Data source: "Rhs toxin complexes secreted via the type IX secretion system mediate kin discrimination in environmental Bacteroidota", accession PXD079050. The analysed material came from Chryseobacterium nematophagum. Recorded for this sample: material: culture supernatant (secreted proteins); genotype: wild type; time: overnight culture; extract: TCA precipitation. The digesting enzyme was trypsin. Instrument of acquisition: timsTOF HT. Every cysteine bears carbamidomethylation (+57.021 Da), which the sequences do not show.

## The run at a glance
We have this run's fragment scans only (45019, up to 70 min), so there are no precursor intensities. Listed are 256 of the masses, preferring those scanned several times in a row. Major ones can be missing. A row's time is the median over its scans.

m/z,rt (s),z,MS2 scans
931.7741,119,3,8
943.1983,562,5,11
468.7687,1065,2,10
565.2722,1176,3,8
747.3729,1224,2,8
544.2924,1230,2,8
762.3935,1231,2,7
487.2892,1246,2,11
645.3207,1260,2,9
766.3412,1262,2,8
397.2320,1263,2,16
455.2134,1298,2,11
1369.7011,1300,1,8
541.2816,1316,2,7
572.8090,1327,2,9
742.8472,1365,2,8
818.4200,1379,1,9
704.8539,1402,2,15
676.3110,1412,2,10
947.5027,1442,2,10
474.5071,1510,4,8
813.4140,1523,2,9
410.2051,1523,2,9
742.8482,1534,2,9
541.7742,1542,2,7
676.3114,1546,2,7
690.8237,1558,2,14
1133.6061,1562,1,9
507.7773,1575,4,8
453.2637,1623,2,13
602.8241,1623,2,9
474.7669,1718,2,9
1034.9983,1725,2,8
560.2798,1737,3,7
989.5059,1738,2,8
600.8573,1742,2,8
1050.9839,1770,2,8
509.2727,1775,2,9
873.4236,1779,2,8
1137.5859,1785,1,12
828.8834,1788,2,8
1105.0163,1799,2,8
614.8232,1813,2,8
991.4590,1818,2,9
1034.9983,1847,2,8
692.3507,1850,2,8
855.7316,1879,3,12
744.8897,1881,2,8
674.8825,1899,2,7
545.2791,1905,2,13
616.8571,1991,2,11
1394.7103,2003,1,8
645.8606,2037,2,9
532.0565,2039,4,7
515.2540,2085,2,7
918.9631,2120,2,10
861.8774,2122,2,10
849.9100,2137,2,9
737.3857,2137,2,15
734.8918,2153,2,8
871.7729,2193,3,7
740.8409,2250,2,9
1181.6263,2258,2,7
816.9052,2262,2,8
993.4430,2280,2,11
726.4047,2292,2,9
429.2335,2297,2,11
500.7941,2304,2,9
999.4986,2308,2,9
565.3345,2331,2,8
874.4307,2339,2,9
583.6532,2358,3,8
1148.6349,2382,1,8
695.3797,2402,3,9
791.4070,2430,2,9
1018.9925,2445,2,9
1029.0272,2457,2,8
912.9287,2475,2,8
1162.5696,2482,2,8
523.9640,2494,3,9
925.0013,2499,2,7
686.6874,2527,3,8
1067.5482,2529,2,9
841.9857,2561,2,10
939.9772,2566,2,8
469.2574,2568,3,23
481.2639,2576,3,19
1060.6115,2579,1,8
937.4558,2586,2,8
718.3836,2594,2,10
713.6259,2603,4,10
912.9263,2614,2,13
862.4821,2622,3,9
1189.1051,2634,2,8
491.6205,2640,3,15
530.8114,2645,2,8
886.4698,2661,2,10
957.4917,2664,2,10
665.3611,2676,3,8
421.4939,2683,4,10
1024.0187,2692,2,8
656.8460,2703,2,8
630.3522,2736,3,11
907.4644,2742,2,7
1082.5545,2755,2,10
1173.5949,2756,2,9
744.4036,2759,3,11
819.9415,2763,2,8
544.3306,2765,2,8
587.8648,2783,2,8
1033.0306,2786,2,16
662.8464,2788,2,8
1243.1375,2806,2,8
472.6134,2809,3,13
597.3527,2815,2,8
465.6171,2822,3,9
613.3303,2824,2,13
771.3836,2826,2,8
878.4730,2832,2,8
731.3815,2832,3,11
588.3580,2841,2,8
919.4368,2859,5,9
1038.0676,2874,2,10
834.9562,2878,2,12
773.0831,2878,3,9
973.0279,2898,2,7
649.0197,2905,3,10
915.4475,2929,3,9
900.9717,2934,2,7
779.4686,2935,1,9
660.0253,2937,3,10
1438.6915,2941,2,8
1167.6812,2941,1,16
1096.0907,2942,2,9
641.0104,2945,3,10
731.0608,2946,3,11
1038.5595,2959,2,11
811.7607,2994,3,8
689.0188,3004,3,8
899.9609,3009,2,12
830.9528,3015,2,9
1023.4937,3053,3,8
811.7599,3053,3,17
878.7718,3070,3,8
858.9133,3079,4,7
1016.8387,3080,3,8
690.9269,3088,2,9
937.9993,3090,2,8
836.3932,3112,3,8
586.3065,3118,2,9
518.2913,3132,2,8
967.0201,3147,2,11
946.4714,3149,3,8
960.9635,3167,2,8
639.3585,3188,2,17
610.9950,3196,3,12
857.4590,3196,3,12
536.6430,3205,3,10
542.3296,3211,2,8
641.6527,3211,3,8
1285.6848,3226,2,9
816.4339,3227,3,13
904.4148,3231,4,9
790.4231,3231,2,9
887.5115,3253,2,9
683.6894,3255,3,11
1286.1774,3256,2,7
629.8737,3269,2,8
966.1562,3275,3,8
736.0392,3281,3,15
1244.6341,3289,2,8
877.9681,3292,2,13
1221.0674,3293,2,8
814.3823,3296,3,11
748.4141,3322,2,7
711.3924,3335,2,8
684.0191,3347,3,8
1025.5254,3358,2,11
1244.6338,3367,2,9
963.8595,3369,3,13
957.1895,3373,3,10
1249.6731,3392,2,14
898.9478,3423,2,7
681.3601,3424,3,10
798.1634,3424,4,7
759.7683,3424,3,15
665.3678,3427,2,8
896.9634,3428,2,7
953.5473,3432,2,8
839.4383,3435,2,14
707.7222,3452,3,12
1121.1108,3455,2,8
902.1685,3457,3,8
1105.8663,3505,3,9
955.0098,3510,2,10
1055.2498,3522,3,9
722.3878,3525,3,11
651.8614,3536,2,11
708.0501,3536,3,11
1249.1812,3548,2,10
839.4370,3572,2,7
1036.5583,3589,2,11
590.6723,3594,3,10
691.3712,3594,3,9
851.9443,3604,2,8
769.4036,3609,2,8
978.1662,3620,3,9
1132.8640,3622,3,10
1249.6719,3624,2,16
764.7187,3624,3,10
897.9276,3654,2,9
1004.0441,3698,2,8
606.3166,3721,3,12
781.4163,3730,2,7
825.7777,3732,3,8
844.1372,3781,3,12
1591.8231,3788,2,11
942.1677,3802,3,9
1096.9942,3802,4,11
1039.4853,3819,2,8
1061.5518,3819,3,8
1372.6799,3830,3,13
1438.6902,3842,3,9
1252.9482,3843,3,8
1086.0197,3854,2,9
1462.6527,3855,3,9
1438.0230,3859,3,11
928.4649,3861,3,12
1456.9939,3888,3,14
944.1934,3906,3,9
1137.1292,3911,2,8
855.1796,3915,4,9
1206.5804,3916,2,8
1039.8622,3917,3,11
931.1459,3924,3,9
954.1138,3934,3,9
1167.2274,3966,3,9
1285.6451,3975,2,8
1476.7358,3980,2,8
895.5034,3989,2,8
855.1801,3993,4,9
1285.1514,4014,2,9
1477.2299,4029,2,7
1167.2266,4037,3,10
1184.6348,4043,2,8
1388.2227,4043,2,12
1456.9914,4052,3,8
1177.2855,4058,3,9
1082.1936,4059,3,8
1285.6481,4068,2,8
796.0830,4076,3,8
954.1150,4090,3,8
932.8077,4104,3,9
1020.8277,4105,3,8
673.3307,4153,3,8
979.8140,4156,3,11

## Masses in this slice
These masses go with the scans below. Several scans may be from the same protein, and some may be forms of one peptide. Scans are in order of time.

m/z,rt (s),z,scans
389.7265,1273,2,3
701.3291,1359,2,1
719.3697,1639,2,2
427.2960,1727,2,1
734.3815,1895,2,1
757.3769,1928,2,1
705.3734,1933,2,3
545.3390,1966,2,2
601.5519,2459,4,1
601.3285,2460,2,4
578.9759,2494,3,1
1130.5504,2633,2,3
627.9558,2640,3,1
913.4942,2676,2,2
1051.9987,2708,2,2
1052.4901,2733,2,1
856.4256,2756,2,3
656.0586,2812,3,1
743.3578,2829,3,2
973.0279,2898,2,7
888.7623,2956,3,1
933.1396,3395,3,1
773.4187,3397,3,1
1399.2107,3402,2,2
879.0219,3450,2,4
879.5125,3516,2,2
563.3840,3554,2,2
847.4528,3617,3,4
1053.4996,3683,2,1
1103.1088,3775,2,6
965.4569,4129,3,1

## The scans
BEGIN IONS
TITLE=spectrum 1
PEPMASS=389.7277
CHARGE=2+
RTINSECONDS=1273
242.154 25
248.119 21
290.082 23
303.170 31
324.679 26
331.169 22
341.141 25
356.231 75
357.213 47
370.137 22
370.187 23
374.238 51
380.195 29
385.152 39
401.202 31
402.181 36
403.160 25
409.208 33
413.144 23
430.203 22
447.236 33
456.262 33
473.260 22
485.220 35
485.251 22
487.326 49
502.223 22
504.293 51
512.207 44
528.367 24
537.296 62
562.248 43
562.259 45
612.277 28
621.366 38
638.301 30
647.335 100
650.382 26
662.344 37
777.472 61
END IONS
First choice: AGKIDFK - 0.80 / something unlisted - 0.20
Peaks accounted for:
y3	409.208
y5	650.382

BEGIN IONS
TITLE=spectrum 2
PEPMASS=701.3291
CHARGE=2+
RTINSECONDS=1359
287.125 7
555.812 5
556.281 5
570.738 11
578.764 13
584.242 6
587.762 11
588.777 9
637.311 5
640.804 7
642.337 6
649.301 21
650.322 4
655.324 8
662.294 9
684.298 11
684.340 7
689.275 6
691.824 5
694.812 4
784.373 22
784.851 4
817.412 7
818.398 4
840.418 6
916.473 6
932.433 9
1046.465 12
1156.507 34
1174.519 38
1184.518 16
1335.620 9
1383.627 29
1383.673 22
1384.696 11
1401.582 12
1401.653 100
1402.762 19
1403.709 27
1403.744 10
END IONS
First choice: NIQDFEQNHTR - 0.90
Peaks accounted for:
y5	655.324
y6	784.373
y8	1046.465
y9	1174.519
y9^2+	587.762
y5-H2O	637.311
y9-H2O	1156.507
y9-H2O^2+	578.764
prec	1401.653

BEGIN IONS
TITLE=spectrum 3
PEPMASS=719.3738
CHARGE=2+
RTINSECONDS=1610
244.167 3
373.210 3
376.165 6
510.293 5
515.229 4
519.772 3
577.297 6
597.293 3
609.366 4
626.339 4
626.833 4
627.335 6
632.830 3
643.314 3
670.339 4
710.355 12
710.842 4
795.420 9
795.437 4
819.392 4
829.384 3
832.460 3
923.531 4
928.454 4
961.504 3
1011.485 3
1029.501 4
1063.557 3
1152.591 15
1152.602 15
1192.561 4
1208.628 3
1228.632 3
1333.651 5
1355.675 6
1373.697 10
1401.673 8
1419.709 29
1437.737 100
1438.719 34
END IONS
First choice: WVNDKGEVTYVK - 0.99
Peaks accounted for:
y4	510.293
y5	609.366
y7	795.420
y8	923.531
y9^2+	519.772
y10	1152.591
y11^2+	626.339
b4	515.229
b5	643.314
b7	829.384
b8	928.454
b9	1029.501
b10	1192.561
b9-H2O	1011.485
prec-H2O^2+	710.355
prec	1437.737

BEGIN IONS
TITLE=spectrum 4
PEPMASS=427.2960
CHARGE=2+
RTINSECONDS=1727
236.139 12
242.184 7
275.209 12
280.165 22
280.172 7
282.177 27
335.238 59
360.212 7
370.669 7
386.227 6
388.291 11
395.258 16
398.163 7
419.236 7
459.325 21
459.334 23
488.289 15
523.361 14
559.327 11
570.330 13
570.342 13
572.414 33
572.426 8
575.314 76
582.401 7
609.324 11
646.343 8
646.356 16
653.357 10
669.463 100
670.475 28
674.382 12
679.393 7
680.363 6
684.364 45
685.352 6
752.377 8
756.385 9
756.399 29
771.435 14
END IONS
First choice: ALPIALKK - 0.99
Peaks accounted for:
y2	275.209
y3	388.291
y4	459.325
y5	572.414
y6	669.463
y6^2+	335.238
b3	282.177
b4	395.258
int PIALK	523.361

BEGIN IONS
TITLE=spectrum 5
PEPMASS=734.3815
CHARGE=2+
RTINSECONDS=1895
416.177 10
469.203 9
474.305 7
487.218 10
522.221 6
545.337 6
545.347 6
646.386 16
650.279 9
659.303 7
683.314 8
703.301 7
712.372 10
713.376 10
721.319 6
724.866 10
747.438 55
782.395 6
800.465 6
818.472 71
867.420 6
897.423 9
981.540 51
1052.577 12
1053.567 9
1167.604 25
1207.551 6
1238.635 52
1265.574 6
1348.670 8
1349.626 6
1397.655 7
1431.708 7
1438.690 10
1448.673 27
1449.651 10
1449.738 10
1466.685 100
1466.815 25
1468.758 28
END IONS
First choice: TQADAYATTASVIR - 0.99
Peaks accounted for:
y4	474.305
y5	545.337
y6	646.386
y7	747.438
y8	818.472
y9	981.540
y10	1052.577
y11	1167.604
y12	1238.635
b4	416.177
b5	487.218
b6	650.279
b7	721.319
y8-H2O	800.465
y13-H2O	1348.670
b5-H2O	469.203
b7-H2O	703.301

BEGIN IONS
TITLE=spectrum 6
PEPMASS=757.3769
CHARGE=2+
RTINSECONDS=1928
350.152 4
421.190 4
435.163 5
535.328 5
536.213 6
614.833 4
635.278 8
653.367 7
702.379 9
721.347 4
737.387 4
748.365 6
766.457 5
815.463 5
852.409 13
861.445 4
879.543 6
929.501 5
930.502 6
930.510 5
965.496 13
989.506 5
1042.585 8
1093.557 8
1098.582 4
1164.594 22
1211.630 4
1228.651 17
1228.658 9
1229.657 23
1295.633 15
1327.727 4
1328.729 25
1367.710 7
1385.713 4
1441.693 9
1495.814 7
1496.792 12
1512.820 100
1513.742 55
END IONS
First choice: AFMAQLDSDKYPK - 0.99
Peaks accounted for:
y4	535.328
y6	737.387
y7	852.409
y8	965.496
y9	1093.557
y10	1164.594
y11	1295.633
b3	350.152
b4	421.190
prec-H2O^2+	748.365
prec	1513.742
Further peaks fit a co-eluting peptide: ALVGELNINESKPK (2+, m/z 756.41): y6 702.379, y7 815.463, y8 929.501, y9 1042.585, y11 1228.658, y12 1327.727

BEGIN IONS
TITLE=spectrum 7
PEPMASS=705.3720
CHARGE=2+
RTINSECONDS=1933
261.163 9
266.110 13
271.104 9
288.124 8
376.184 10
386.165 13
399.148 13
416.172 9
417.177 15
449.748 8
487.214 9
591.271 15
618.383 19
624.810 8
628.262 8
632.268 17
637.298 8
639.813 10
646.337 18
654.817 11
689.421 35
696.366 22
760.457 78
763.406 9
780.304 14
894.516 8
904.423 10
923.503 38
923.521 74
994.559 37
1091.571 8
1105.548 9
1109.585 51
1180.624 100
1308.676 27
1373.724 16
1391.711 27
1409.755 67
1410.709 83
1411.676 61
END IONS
First choice: TQADAYAATASVIK - 0.99
Peaks accounted for:
y6	618.383
y7	689.421
y8	760.457
y9	923.521
y10	994.559
y11	1109.585
y12	1180.624
y13	1308.676
b5	487.214
y11-H2O	1091.571
y13-NH3^2+	646.337
b4-NH3	399.148
b6-H2O	632.268
prec-H2O^2+	696.366
int QADA	386.165

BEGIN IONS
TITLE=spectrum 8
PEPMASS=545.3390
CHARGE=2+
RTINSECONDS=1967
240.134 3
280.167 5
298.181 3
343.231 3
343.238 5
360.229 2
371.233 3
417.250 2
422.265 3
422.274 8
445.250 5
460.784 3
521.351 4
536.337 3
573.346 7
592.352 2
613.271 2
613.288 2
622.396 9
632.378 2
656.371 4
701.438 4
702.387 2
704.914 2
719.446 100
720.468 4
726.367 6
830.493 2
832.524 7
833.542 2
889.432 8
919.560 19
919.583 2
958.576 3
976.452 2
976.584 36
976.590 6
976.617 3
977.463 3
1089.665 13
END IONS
First choice: IGSLPTVFKK - 0.99
Peaks accounted for:
y3	422.274
y4	521.351
y5	622.396
y6	719.446
y6^2+	360.229
y7	832.524
y8	919.560
y9	976.584
b4	371.233
y6-H2O	701.438
y9-H2O	958.576
b3-H2O	240.134
prec-H2O^2+	536.337
prec	1089.665

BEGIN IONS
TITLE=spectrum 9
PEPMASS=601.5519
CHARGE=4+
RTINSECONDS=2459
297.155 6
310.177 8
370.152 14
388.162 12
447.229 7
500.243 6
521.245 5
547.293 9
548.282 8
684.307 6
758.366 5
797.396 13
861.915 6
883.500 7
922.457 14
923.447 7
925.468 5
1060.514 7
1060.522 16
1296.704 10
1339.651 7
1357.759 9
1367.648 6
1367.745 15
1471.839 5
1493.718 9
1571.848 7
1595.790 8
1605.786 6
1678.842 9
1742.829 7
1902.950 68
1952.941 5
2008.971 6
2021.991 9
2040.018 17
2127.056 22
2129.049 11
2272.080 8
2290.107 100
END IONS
First choice: IYSHPQALAQSFHFLDTHYK - 0.99
Peaks accounted for:
y2	310.177
y3	447.229
y4	548.282
y8	1060.522
y12	1493.718
y16	1902.950
y17	2040.018
y18	2127.056
y19	2290.107
b7	797.396
y17-H2O	2021.991
y19-H2O	2272.080
int PQA	297.155
int YSH-H2O	370.152
int YSH	388.162

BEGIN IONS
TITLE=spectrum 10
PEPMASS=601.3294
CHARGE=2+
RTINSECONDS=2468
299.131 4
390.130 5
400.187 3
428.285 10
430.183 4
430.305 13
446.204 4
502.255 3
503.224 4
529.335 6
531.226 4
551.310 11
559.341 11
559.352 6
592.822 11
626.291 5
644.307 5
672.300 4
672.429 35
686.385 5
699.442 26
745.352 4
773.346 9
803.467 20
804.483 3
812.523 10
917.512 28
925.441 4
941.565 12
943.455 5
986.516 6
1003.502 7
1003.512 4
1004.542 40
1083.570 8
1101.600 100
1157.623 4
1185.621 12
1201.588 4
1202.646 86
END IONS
First choice: MEELGLTPLAK - 0.99
Peaks accounted for:
y4	428.285
y5	529.335
y7	699.442
y8	812.523
y9	941.565
b3	390.130
b4	503.224
prec-NH3^2+	592.822

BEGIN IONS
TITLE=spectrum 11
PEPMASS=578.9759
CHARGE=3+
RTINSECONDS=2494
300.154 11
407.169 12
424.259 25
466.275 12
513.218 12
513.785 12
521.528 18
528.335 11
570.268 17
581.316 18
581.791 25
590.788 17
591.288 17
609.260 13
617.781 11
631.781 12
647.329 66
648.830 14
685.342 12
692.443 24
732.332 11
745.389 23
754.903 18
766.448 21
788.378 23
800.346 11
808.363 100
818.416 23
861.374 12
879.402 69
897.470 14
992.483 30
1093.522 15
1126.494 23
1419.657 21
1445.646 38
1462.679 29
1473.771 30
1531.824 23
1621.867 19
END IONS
First choice: VQTILSTLASDDMKGR - 0.90
Peaks accounted for:
y7	808.363
y8	879.402
y9	992.483
y10	1093.522
y11^2+	590.788
y12^2+	647.329
y15^2+	818.416
y14-H2O^2+	745.389
b4-H2O	424.259
y11^2+ isotope	591.288

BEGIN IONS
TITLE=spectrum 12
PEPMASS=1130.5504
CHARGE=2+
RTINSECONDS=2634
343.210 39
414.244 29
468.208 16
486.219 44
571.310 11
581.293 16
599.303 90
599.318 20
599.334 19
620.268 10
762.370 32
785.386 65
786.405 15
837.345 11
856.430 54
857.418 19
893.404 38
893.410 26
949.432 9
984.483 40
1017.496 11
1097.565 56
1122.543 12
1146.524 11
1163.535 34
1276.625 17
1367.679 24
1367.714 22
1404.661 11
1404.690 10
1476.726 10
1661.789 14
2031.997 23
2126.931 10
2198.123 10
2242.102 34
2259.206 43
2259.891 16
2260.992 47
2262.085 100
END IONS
First choice: EVQEIYMGNVLQAGEGQAPAR - 0.99
Peaks accounted for:
y3	343.210
y4	414.244
y6	599.318
y8	785.386
y9	856.430
y10	984.483
y11	1097.565
y14	1367.714
y19	2031.997
b4	486.219
b5	599.303
b6	762.370
b7	893.410
b10	1163.535
b11	1276.625
b12	1404.690
b15	1661.789
b4-H2O	468.208
b5-H2O	581.293
b10-NH3	1146.524
a5	571.310

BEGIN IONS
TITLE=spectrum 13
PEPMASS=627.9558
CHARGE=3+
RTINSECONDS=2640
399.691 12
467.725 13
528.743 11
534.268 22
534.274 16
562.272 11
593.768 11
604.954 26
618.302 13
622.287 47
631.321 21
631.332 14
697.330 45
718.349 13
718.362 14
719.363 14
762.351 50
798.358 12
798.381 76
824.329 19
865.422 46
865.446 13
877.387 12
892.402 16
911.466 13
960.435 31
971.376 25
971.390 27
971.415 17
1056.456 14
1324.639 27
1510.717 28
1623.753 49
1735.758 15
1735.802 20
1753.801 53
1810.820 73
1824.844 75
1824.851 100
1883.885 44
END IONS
First choice: AGENWHEFITYCLNK - 0.99
Peaks accounted for:
y4	534.268
y5	697.330
y6	798.381
y6^2+	399.691
y7	911.466
y10	1324.639
y11	1510.717
y13	1753.801
y13^2+	877.387
y14	1810.820
b7	824.329
b8	971.390
b14	1735.758
y13-H2O	1735.802
prec-NH3^3+	622.287

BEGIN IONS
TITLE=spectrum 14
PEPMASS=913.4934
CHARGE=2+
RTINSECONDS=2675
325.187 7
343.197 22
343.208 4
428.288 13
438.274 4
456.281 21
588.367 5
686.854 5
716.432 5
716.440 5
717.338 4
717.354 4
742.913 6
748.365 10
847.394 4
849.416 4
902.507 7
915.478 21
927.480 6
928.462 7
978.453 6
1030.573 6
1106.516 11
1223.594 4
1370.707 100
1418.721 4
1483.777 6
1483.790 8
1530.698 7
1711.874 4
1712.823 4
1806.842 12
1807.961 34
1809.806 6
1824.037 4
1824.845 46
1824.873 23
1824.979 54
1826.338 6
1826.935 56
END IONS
First choice: QTIIPNEQWQTVQLK - 0.90
Peaks accounted for:
y5	588.367
y6	716.432
y7	902.507
y8	1030.573
y11	1370.707
y12	1483.790
b3	343.197
b4	456.281
b3-H2O	325.187
b4-H2O	438.274
a4	428.288
Further peaks fit a co-eluting peptide: YQGQELQETGFYSFK (2+, m/z 912.92): y6 748.365, b7 847.394, y7 849.416, y8 978.453, y9 1106.516

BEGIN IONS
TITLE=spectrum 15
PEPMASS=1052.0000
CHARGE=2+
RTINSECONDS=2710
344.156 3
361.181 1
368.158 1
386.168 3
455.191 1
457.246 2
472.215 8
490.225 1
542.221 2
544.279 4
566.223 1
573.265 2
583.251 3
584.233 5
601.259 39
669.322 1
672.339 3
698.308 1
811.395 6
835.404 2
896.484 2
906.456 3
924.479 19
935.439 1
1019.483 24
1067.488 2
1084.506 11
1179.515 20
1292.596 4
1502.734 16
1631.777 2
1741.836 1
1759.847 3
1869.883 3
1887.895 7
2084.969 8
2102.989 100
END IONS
First choice: SQQQEPLLCPSYQSYFK - 0.99
Peaks accounted for:
y3	457.246
y4	544.279
y5	672.339
y6	835.404
y8	1019.483
y9	1179.515
y10	1292.596
y12	1502.734
y13	1631.777
y14	1759.847
y15	1887.895
b3	344.156
b4	472.215
b5	601.259
b6	698.308
b7	811.395
b8	924.479
b9	1084.506
y14-H2O	1741.836
y15-H2O	1869.883
y15-H2O^2+	935.439
b4-NH3	455.191
b5-H2O	583.251
b5-NH3	584.233
b9-NH3	1067.488
a5	573.265
a8	896.484
prec	2102.989
int QQE-H2O	368.158
int QQE	386.168
int YQSY	542.221

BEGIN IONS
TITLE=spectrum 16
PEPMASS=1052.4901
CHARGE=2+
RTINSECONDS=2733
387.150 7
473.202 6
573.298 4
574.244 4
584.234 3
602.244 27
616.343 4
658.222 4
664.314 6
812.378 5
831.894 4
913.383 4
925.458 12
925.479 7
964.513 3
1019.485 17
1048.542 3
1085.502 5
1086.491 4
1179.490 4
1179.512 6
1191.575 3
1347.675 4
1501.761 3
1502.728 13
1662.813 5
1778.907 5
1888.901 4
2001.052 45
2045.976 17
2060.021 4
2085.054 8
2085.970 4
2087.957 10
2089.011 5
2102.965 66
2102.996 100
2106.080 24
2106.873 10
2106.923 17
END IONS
First choice: SQQ[Deamidated]QEPLLCPSYQSYFK - 0.40 / SQQQ[Deamidated]EPLLCPSYQSYFK - 0.35 / SQ[Deamidated]QQEPLLCPSYQSYFK - 0.10
Peaks accounted for (best match):
y8	1019.485
y9	1179.512
y12	1502.728
y15	1888.901
b4	473.202
b5	602.244
b7	812.378
b8	925.458
b9	1085.502
b5-H2O	584.234
a5	574.244
int Q[Deamidated]QE	387.150

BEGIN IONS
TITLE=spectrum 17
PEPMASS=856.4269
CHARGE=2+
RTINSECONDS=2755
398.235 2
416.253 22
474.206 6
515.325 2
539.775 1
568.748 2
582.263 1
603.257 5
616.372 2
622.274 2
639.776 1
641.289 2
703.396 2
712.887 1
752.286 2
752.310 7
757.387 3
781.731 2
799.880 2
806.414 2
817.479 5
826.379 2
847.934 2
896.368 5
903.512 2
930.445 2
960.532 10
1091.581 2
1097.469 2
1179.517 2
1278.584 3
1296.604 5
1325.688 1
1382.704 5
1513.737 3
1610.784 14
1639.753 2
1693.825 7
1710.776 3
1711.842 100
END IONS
First choice: TPMGSFMGSLSTVPATK - 0.99
Peaks accounted for:
y4	416.253
y5	515.325
y6	616.372
y7	703.396
y9	903.512
y10	960.532
y11	1091.581
y13	1325.688
y14	1382.704
y15	1513.737
y15^2+	757.387
y16	1610.784
b5	474.206
b7	752.310
b9	896.368
b13	1296.604
y4-H2O	398.235
b6-H2O	603.257
b12-H2O	1179.517
b13-H2O	1278.584
prec	1711.842

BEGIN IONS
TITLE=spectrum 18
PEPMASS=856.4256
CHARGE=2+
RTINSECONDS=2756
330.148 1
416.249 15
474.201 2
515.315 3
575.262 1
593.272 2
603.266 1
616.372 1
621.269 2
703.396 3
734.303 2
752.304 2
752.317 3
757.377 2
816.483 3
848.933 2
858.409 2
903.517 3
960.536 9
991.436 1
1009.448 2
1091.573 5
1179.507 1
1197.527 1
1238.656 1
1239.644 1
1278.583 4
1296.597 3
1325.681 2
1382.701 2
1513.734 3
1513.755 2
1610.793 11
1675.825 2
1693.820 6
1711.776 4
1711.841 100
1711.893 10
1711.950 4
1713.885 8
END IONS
Same precursor as scan 17 and at about the same time. Recurring here: that scan's y9, y10, y11, y13, y14, y15, y15^2+ and y16.
First choice: TPMGSFMGSLSTVPATK - 0.99
Peaks accounted for:
y4	416.249
y5	515.315
y6	616.372
y7	703.396
y8	816.483
y9	903.517
y10	960.536
y11	1091.573
y12	1238.656
y13	1325.681
y14	1382.701
y15	1513.734
y15^2+	757.377
y16	1610.793
b3	330.148
b5	474.201
b6	621.269
b7	752.317
b10	1009.448
b12	1197.527
b13	1296.597
b6-H2O	603.266
b7-H2O	734.303
b10-H2O	991.436
b12-H2O	1179.507
b13-H2O	1278.583
a6	593.272
prec	1711.841

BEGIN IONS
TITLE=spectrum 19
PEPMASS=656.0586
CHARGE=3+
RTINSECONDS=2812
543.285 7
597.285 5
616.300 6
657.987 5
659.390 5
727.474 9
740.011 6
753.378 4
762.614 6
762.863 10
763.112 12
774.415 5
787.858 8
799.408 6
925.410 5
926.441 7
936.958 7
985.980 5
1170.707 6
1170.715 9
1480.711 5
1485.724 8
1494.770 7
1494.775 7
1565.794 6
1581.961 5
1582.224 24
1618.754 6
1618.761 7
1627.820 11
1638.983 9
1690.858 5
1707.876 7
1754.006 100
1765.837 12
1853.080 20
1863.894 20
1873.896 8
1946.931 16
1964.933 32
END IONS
First choice: IVN[Deamidated]GALNISIDKPSGIIIK - 0.45 / something unlisted - 0.55
Peaks accounted for:
y7	727.474
y11	1170.707
y15	1581.961
y16	1638.983
y17	1754.006
y18	1853.080

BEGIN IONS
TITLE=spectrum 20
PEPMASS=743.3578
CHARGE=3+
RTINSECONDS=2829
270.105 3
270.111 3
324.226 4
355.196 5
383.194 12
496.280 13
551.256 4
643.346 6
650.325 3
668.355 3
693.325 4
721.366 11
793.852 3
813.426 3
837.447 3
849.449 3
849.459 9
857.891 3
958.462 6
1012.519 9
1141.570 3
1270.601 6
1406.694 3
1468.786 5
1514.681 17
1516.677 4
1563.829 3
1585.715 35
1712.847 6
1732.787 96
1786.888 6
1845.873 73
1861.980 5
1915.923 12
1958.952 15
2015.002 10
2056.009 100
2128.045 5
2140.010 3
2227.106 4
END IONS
First choice: GDPIIFAEDEEYKAVNFDR - 0.99
Peaks accounted for:
y4	551.256
y5	650.325
y6	721.366
y7	849.459
y8	1012.519
y9	1141.570
y10	1270.601
y11^2+	693.325
y12	1514.681
y13	1585.715
y14	1732.787
y15	1845.873
y16	1958.952
y17	2056.009
b3	270.111
b4	383.194
b5	496.280
b6	643.346
b9	958.462
y14-H2O^2+	857.891
a4	355.196

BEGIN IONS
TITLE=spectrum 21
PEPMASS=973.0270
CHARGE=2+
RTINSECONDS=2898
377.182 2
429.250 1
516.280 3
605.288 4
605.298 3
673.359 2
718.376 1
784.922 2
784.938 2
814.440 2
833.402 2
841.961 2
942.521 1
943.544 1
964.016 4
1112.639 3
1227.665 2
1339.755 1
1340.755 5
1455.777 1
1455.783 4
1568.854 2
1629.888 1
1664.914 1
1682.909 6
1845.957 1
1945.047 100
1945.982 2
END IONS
First choice: unknown

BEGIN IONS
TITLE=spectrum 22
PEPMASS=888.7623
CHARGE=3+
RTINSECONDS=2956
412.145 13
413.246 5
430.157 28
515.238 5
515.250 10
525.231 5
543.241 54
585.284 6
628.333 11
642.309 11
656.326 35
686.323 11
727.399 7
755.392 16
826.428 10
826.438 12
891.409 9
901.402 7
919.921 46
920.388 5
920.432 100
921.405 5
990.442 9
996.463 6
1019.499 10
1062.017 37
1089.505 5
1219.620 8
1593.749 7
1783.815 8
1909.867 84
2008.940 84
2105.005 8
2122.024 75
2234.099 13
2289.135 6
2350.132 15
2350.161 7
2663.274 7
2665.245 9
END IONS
First choice: AGDADIIVAGGMENMSLVPHYYNAR - 0.99
Peaks accounted for:
y5	686.323
y7	920.432
y8	1019.499
y10	1219.620
y13	1593.749
y15^2+	891.409
y16^2+	919.921
y17	1909.867
y18	2008.940
y19	2122.024
y21	2350.132
b5	430.157
b6	543.241
b7	656.326
b8	755.392
b9	826.428
y18-NH3^2+	996.463
y19-NH3	2105.005
b5-H2O	412.145
b6-H2O	525.231
a6	515.250
a7	628.333
a8	727.399

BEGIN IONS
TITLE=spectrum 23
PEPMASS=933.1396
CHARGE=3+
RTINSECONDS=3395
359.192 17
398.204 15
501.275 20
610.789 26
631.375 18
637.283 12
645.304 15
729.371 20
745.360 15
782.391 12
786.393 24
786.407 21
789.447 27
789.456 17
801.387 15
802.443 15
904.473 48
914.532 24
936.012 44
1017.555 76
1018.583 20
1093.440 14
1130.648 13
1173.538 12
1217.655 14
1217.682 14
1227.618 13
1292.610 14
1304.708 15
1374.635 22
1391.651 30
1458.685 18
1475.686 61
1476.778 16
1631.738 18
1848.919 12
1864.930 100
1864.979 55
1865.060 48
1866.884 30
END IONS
First choice: ATVSGTADSSTIEATTSSIIDGTNLLSGK - 0.90
Peaks accounted for:
y6	631.375
y8	789.447
y9	904.473
y10	1017.555
y11	1130.648
y12	1217.682
y13	1304.708
b4	359.192
b5-H2O	398.204
b15-H2O	1374.635
b16-H2O	1475.686

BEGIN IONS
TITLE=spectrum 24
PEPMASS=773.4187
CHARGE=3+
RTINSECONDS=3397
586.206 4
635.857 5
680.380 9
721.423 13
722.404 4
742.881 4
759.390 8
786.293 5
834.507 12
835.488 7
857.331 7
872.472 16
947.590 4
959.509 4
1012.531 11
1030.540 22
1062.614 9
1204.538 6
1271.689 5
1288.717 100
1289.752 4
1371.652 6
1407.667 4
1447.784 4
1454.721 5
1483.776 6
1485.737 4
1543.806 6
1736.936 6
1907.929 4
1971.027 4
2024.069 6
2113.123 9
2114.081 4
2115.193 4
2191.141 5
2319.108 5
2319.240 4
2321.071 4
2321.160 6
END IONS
First choice: SDTEKVVISAPQ[Deamidated]DIINYVVVK - 0.85 / something unlisted - 0.15
Peaks accounted for:
y6	721.423
y7	834.507
y8	947.590
y9	1062.614
y11	1288.717
y12^2+	680.380
b7	759.390
b8	872.472
b9	959.509
b10	1030.540
b13	1371.652
b14^2+	742.881
y11-NH3	1271.689
y11-H2O^2+	635.857
b10-H2O	1012.531

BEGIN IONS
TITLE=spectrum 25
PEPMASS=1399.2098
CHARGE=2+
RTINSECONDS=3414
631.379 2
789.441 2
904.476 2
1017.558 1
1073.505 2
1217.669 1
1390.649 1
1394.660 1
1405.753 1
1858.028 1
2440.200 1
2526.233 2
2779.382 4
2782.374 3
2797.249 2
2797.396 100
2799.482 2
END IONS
Same neutral mass as scan 23, in a different charge state and at about the same time. Shared peaks include scan 23's y6, y8, y9, y10 and y12.
First choice: ATVSGTADSSTIEATTSSIIDGTNLLSGK - 0.90
Peaks accounted for:
y6	631.379
y8	789.441
y9	904.476
y10	1017.558
y12	1217.669
y14	1405.753
y26	2526.233
b12-H2O	1073.505
prec	2797.396

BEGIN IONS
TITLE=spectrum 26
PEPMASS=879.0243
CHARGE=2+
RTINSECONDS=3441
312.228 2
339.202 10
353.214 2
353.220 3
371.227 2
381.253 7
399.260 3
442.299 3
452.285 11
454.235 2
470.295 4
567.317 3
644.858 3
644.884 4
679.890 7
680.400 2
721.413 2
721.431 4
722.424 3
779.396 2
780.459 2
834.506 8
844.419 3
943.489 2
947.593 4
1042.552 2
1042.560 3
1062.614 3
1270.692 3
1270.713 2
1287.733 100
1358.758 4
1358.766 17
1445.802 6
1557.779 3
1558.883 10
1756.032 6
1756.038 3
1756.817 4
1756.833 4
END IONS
Relative to scan 24, the neutral mass is about 561.20 Da lighter. Shared peaks include that scan's y6, y7, y8 and y9.
First choice: VVISAPQDIINYVVVK - 0.99
Peaks accounted for:
y6	721.431
y7	834.506
y8	947.593
y9	1062.614
y11	1287.733
y12	1358.766
y12^2+	679.890
y13	1445.802
y14	1558.883
b3	312.228
b4	399.260
b5	470.295
y11-NH3	1270.713
b4-H2O	381.253
b5-H2O	452.285
a5	442.299
int VISA	371.227
int PQDII	567.317

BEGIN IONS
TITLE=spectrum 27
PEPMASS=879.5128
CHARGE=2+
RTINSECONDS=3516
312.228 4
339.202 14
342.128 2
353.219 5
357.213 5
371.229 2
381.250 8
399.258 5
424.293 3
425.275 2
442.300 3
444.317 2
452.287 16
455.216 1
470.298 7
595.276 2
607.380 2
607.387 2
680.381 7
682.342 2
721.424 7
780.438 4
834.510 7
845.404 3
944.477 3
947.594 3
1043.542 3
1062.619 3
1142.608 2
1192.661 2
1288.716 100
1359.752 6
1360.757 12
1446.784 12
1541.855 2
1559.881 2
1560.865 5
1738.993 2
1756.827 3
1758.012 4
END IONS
Relative to scan 26, the neutral mass is about 0.98 Da heavier. The peaks in common include scan 26's b3, b4, b5, y6, y7, y8 and y9. Shifted by that mass, divided by the ion's charge: scan 26's y11 to 1288.716, y12 to 1359.752, y12^2+ to 680.381, y13 to 1446.784, y14 to 1559.881.
First choice: VVISAPQ[Deamidated]DIINYVVVK - 0.98
Peaks accounted for:
y4	444.317
y5	607.380
y6	721.424
y7	834.510
y8	947.594
y9	1062.619
y11	1288.716
y12	1359.752
y12^2+	680.381
y13	1446.784
y14	1559.881
y14^2+	780.438
b3	312.228
b4	399.258
b5	470.298
y14-H2O	1541.855
b4-H2O	381.250
b5-H2O	452.287
a5	442.300
prec	1758.012
int PQ[Deamidated]D	342.128
int VISA	371.229
int PQ[Deamidated]DI	455.216
int PQ[Deamidated]DIIN	682.342

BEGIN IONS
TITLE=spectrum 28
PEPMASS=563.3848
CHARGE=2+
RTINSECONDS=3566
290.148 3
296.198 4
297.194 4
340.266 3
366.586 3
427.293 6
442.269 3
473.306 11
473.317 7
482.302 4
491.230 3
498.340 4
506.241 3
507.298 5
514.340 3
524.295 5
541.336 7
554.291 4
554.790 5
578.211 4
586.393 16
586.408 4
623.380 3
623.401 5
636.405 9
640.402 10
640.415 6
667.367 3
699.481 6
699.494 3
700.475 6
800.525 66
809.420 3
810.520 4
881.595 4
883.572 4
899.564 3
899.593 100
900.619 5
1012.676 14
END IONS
First choice: IIVTLLNVLK - 0.99
Peaks accounted for:
y4	473.306
y5	586.393
y6	699.481
y7	800.525
y8	899.593
y9	1012.676
b4	427.293
int TLLN	442.269

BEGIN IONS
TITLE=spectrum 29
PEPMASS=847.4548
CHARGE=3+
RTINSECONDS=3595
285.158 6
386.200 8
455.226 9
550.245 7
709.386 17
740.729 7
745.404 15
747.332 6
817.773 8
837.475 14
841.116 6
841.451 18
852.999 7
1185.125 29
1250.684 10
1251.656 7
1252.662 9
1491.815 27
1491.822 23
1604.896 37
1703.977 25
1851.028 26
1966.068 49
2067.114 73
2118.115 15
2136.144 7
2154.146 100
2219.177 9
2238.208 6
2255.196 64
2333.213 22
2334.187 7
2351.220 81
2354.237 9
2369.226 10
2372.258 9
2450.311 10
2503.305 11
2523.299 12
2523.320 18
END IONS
First choice: unknown
Some peaks fit a peptide that may have been co-isolated: AVNTSTDFVIQLDNAIKNSYVVK (3+, m/z 847.12): b3 285.158, b4 386.200, y6 709.386, y13 1491.815, y14 1604.896, y15 1703.977, y16 1851.028, y17 1966.068, y18 2067.114, y19 2154.146, y20 2255.196, y21 2369.226

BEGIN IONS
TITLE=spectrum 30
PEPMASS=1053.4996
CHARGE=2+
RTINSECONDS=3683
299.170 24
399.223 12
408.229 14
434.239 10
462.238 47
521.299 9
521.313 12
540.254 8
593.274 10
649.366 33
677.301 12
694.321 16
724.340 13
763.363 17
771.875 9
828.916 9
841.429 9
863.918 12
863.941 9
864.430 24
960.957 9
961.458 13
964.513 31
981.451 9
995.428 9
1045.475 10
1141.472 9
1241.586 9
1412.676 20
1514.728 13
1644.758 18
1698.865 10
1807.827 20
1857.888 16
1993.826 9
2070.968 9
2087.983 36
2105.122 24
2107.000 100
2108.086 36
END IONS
First choice: NALYMTGDEFSDLGALFNK - 0.99
Peaks accounted for:
y3	408.229
y4	521.313
y6	649.366
y9	964.513
y13	1412.676
y15	1644.758
y16	1807.827
y17^2+	960.957
b3	299.170
b4	462.238
b5	593.274
b6	694.321
b9	995.428
b6-NH3	677.301
a4	434.239
y17^2+ isotope	961.458

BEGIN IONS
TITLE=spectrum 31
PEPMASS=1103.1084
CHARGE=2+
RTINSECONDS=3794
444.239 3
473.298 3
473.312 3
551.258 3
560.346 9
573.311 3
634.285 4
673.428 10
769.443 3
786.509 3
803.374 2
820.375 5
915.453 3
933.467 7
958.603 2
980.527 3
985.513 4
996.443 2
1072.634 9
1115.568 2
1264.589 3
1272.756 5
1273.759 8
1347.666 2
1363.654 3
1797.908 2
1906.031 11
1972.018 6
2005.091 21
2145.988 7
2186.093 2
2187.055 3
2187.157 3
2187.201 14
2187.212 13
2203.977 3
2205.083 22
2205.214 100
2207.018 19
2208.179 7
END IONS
First choice: TVVGSFNDITVNTAIISNIVK - 0.99
Peaks accounted for:
y4	473.312
y5	560.346
y6	673.428
y7	786.509
y9	958.603
y10	1072.634
y12	1272.756
y18	1906.031
y19	2005.091
b5	444.239
b8	820.375
b9	933.467
b6-H2O	573.311
b9-H2O	915.453
b11-H2O	1115.568
prec	2205.214

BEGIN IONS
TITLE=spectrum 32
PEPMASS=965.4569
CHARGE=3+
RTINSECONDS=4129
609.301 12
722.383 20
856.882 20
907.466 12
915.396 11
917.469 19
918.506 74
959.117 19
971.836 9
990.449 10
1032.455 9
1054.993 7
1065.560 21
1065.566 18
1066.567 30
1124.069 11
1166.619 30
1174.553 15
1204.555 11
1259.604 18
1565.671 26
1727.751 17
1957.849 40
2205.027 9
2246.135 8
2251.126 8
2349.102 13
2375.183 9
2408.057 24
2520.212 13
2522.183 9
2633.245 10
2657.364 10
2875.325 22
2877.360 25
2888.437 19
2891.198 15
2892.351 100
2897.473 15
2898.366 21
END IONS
First choice: unassigned
Some peaks fit a peptide that may have been co-isolated: KNNGVCIMDFAEANYTFPVINSNFK (3+, m/z 965.13): y5 609.301, y6 722.383, y8 918.506, b9 1032.455, y9 1065.566, y10 1166.619, b15 1727.751

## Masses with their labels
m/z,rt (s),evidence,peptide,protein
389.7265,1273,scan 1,AGKIDFK (uncertain),"rplA, if the peptide is right"
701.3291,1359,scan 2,NIQDFEQNHTR,Bifunctional chorismate mutase/prephenate dehydratase (A0A3M7LE03)
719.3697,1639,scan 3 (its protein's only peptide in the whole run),WVNDKGEVTYVK,Catalase (A0A3M7TI88) (rests on one peptide)
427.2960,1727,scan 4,ALPIALKK,acetyl-CoA C-acetyltransferase (A0A3M7L8M0)
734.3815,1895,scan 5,TQADAYATTASVIR,Putative auto-transporter adhesin head GIN domain-containing protein (A0A3M7LCZ9)
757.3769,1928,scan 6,AFMAQLDSDKYPK,LysM peptidoglycan-binding domain-containing protein (A0A3M7LBL0)
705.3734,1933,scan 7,TQADAYAATASVIK,a variant or close relative of Putative auto-transporter adhesin head GIN domain-containing protein (A0A3M7LCZ9)
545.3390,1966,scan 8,IGSLPTVFKK,acetyl-CoA C-acetyltransferase (A0A3M7L8M0)
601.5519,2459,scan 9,IYSHPQALAQSFHFLDTHYK,Bifunctional chorismate mutase/prephenate dehydratase (A0A3M7LE03)
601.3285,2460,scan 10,MEELGLTPLAK,acetyl-CoA C-acetyltransferase (A0A3M7L8M0)
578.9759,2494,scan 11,VQTILSTLASDDMKGR,Peptidase M28 (A0A3M7LE16)
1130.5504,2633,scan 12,EVQEIYMGNVLQAGEGQAPAR,acetyl-CoA C-acetyltransferase (A0A3M7L8M0)
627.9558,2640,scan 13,AGENWHEFITYCLNK,murB
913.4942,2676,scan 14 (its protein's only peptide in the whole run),QTIIPNEQWQTVQLK,M1 family peptidase (A0A3M7L8N3) (rests on one peptide)
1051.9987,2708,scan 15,SQQQEPLLCPSYQSYFK,-
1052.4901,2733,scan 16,SQQ[Deamidated]QEPLLCPSYQSYFK (site uncertain),-
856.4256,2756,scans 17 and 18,TPMGSFMGSLSTVPATK,acetyl-CoA C-acetyltransferase (A0A3M7L8M0)
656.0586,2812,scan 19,IVN[Deamidated]GALNISIDKPSGIIIK (only a guess),"Putative auto-transporter adhesin head GIN domain-containing protein (A0A3M7LCZ9), if the peptide is right"
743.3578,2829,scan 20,GDPIIFAEDEEYKAVNFDR,acetyl-CoA C-acetyltransferase (A0A3M7L8M0)
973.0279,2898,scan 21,unassigned,-
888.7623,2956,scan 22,AGDADIIVAGGMENMSLVPHYYNAR,acetyl-CoA C-acetyltransferase (A0A3M7L8M0)
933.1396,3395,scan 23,ATVSGTADSSTIEATTSSIIDGTNLLSGK,Putative auto-transporter adhesin head GIN domain-containing protein (A0A3M7LCZ9)
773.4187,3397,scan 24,SDTEKVVISAPQ[Deamidated]DIINYVVVK,Putative auto-transporter adhesin head GIN domain-containing protein (A0A3M7LCZ9)
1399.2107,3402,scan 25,ATVSGTADSSTIEATTSSIIDGTNLLSGK,Putative auto-transporter adhesin head GIN domain-containing protein (A0A3M7LCZ9)
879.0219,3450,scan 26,VVISAPQDIINYVVVK,Putative auto-transporter adhesin head GIN domain-containing protein (A0A3M7LCZ9)
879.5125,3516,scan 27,VVISAPQ[Deamidated]DIINYVVVK,Putative auto-transporter adhesin head GIN domain-containing protein (A0A3M7LCZ9)
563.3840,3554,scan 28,IIVTLLNVLK,acetyl-CoA C-acetyltransferase (A0A3M7L8M0)
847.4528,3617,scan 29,unassigned,-
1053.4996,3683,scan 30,NALYMTGDEFSDLGALFNK,Peptidase M28 (A0A3M7LE16)
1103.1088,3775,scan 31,TVVGSFNDITVNTAIISNIVK,Putative auto-transporter adhesin head GIN domain-containing protein (A0A3M7LCZ9)
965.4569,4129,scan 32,unassigned,-

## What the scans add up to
- Scans 2 and 9: 2 peptides of Bifunctional chorismate mutase/prephenate dehydratase (D1632_09090, A0A3M7LE03). These scans cover residues 100-119 and 164-174 of its 282 residues.
- Scans 4, 8, 10, 12, 17, 18, 20, 22 and 28: 8 peptides of acetyl-CoA C-acetyltransferase (D1632_11825, A0A3M7L8M0). These scans cover residues 12-28, 47-67, 104-128, 208-236, 264-274, 295-302 and 357-366 of its 392 residues.
- Scans 5, 7, 23, 24, 25, 26, 27 and 31: 6 peptides of Putative auto-transporter adhesin head GIN domain-containing protein (D1632_05585, A0A3M7LCZ9) or of its close relatives. Scan 19 may belong here too.
- Scans 11 and 30: 2 peptides of Peptidase M28 (D1632_03190, A0A3M7LE16). These scans cover residues 29-44 and 199-217 of its 310 residues.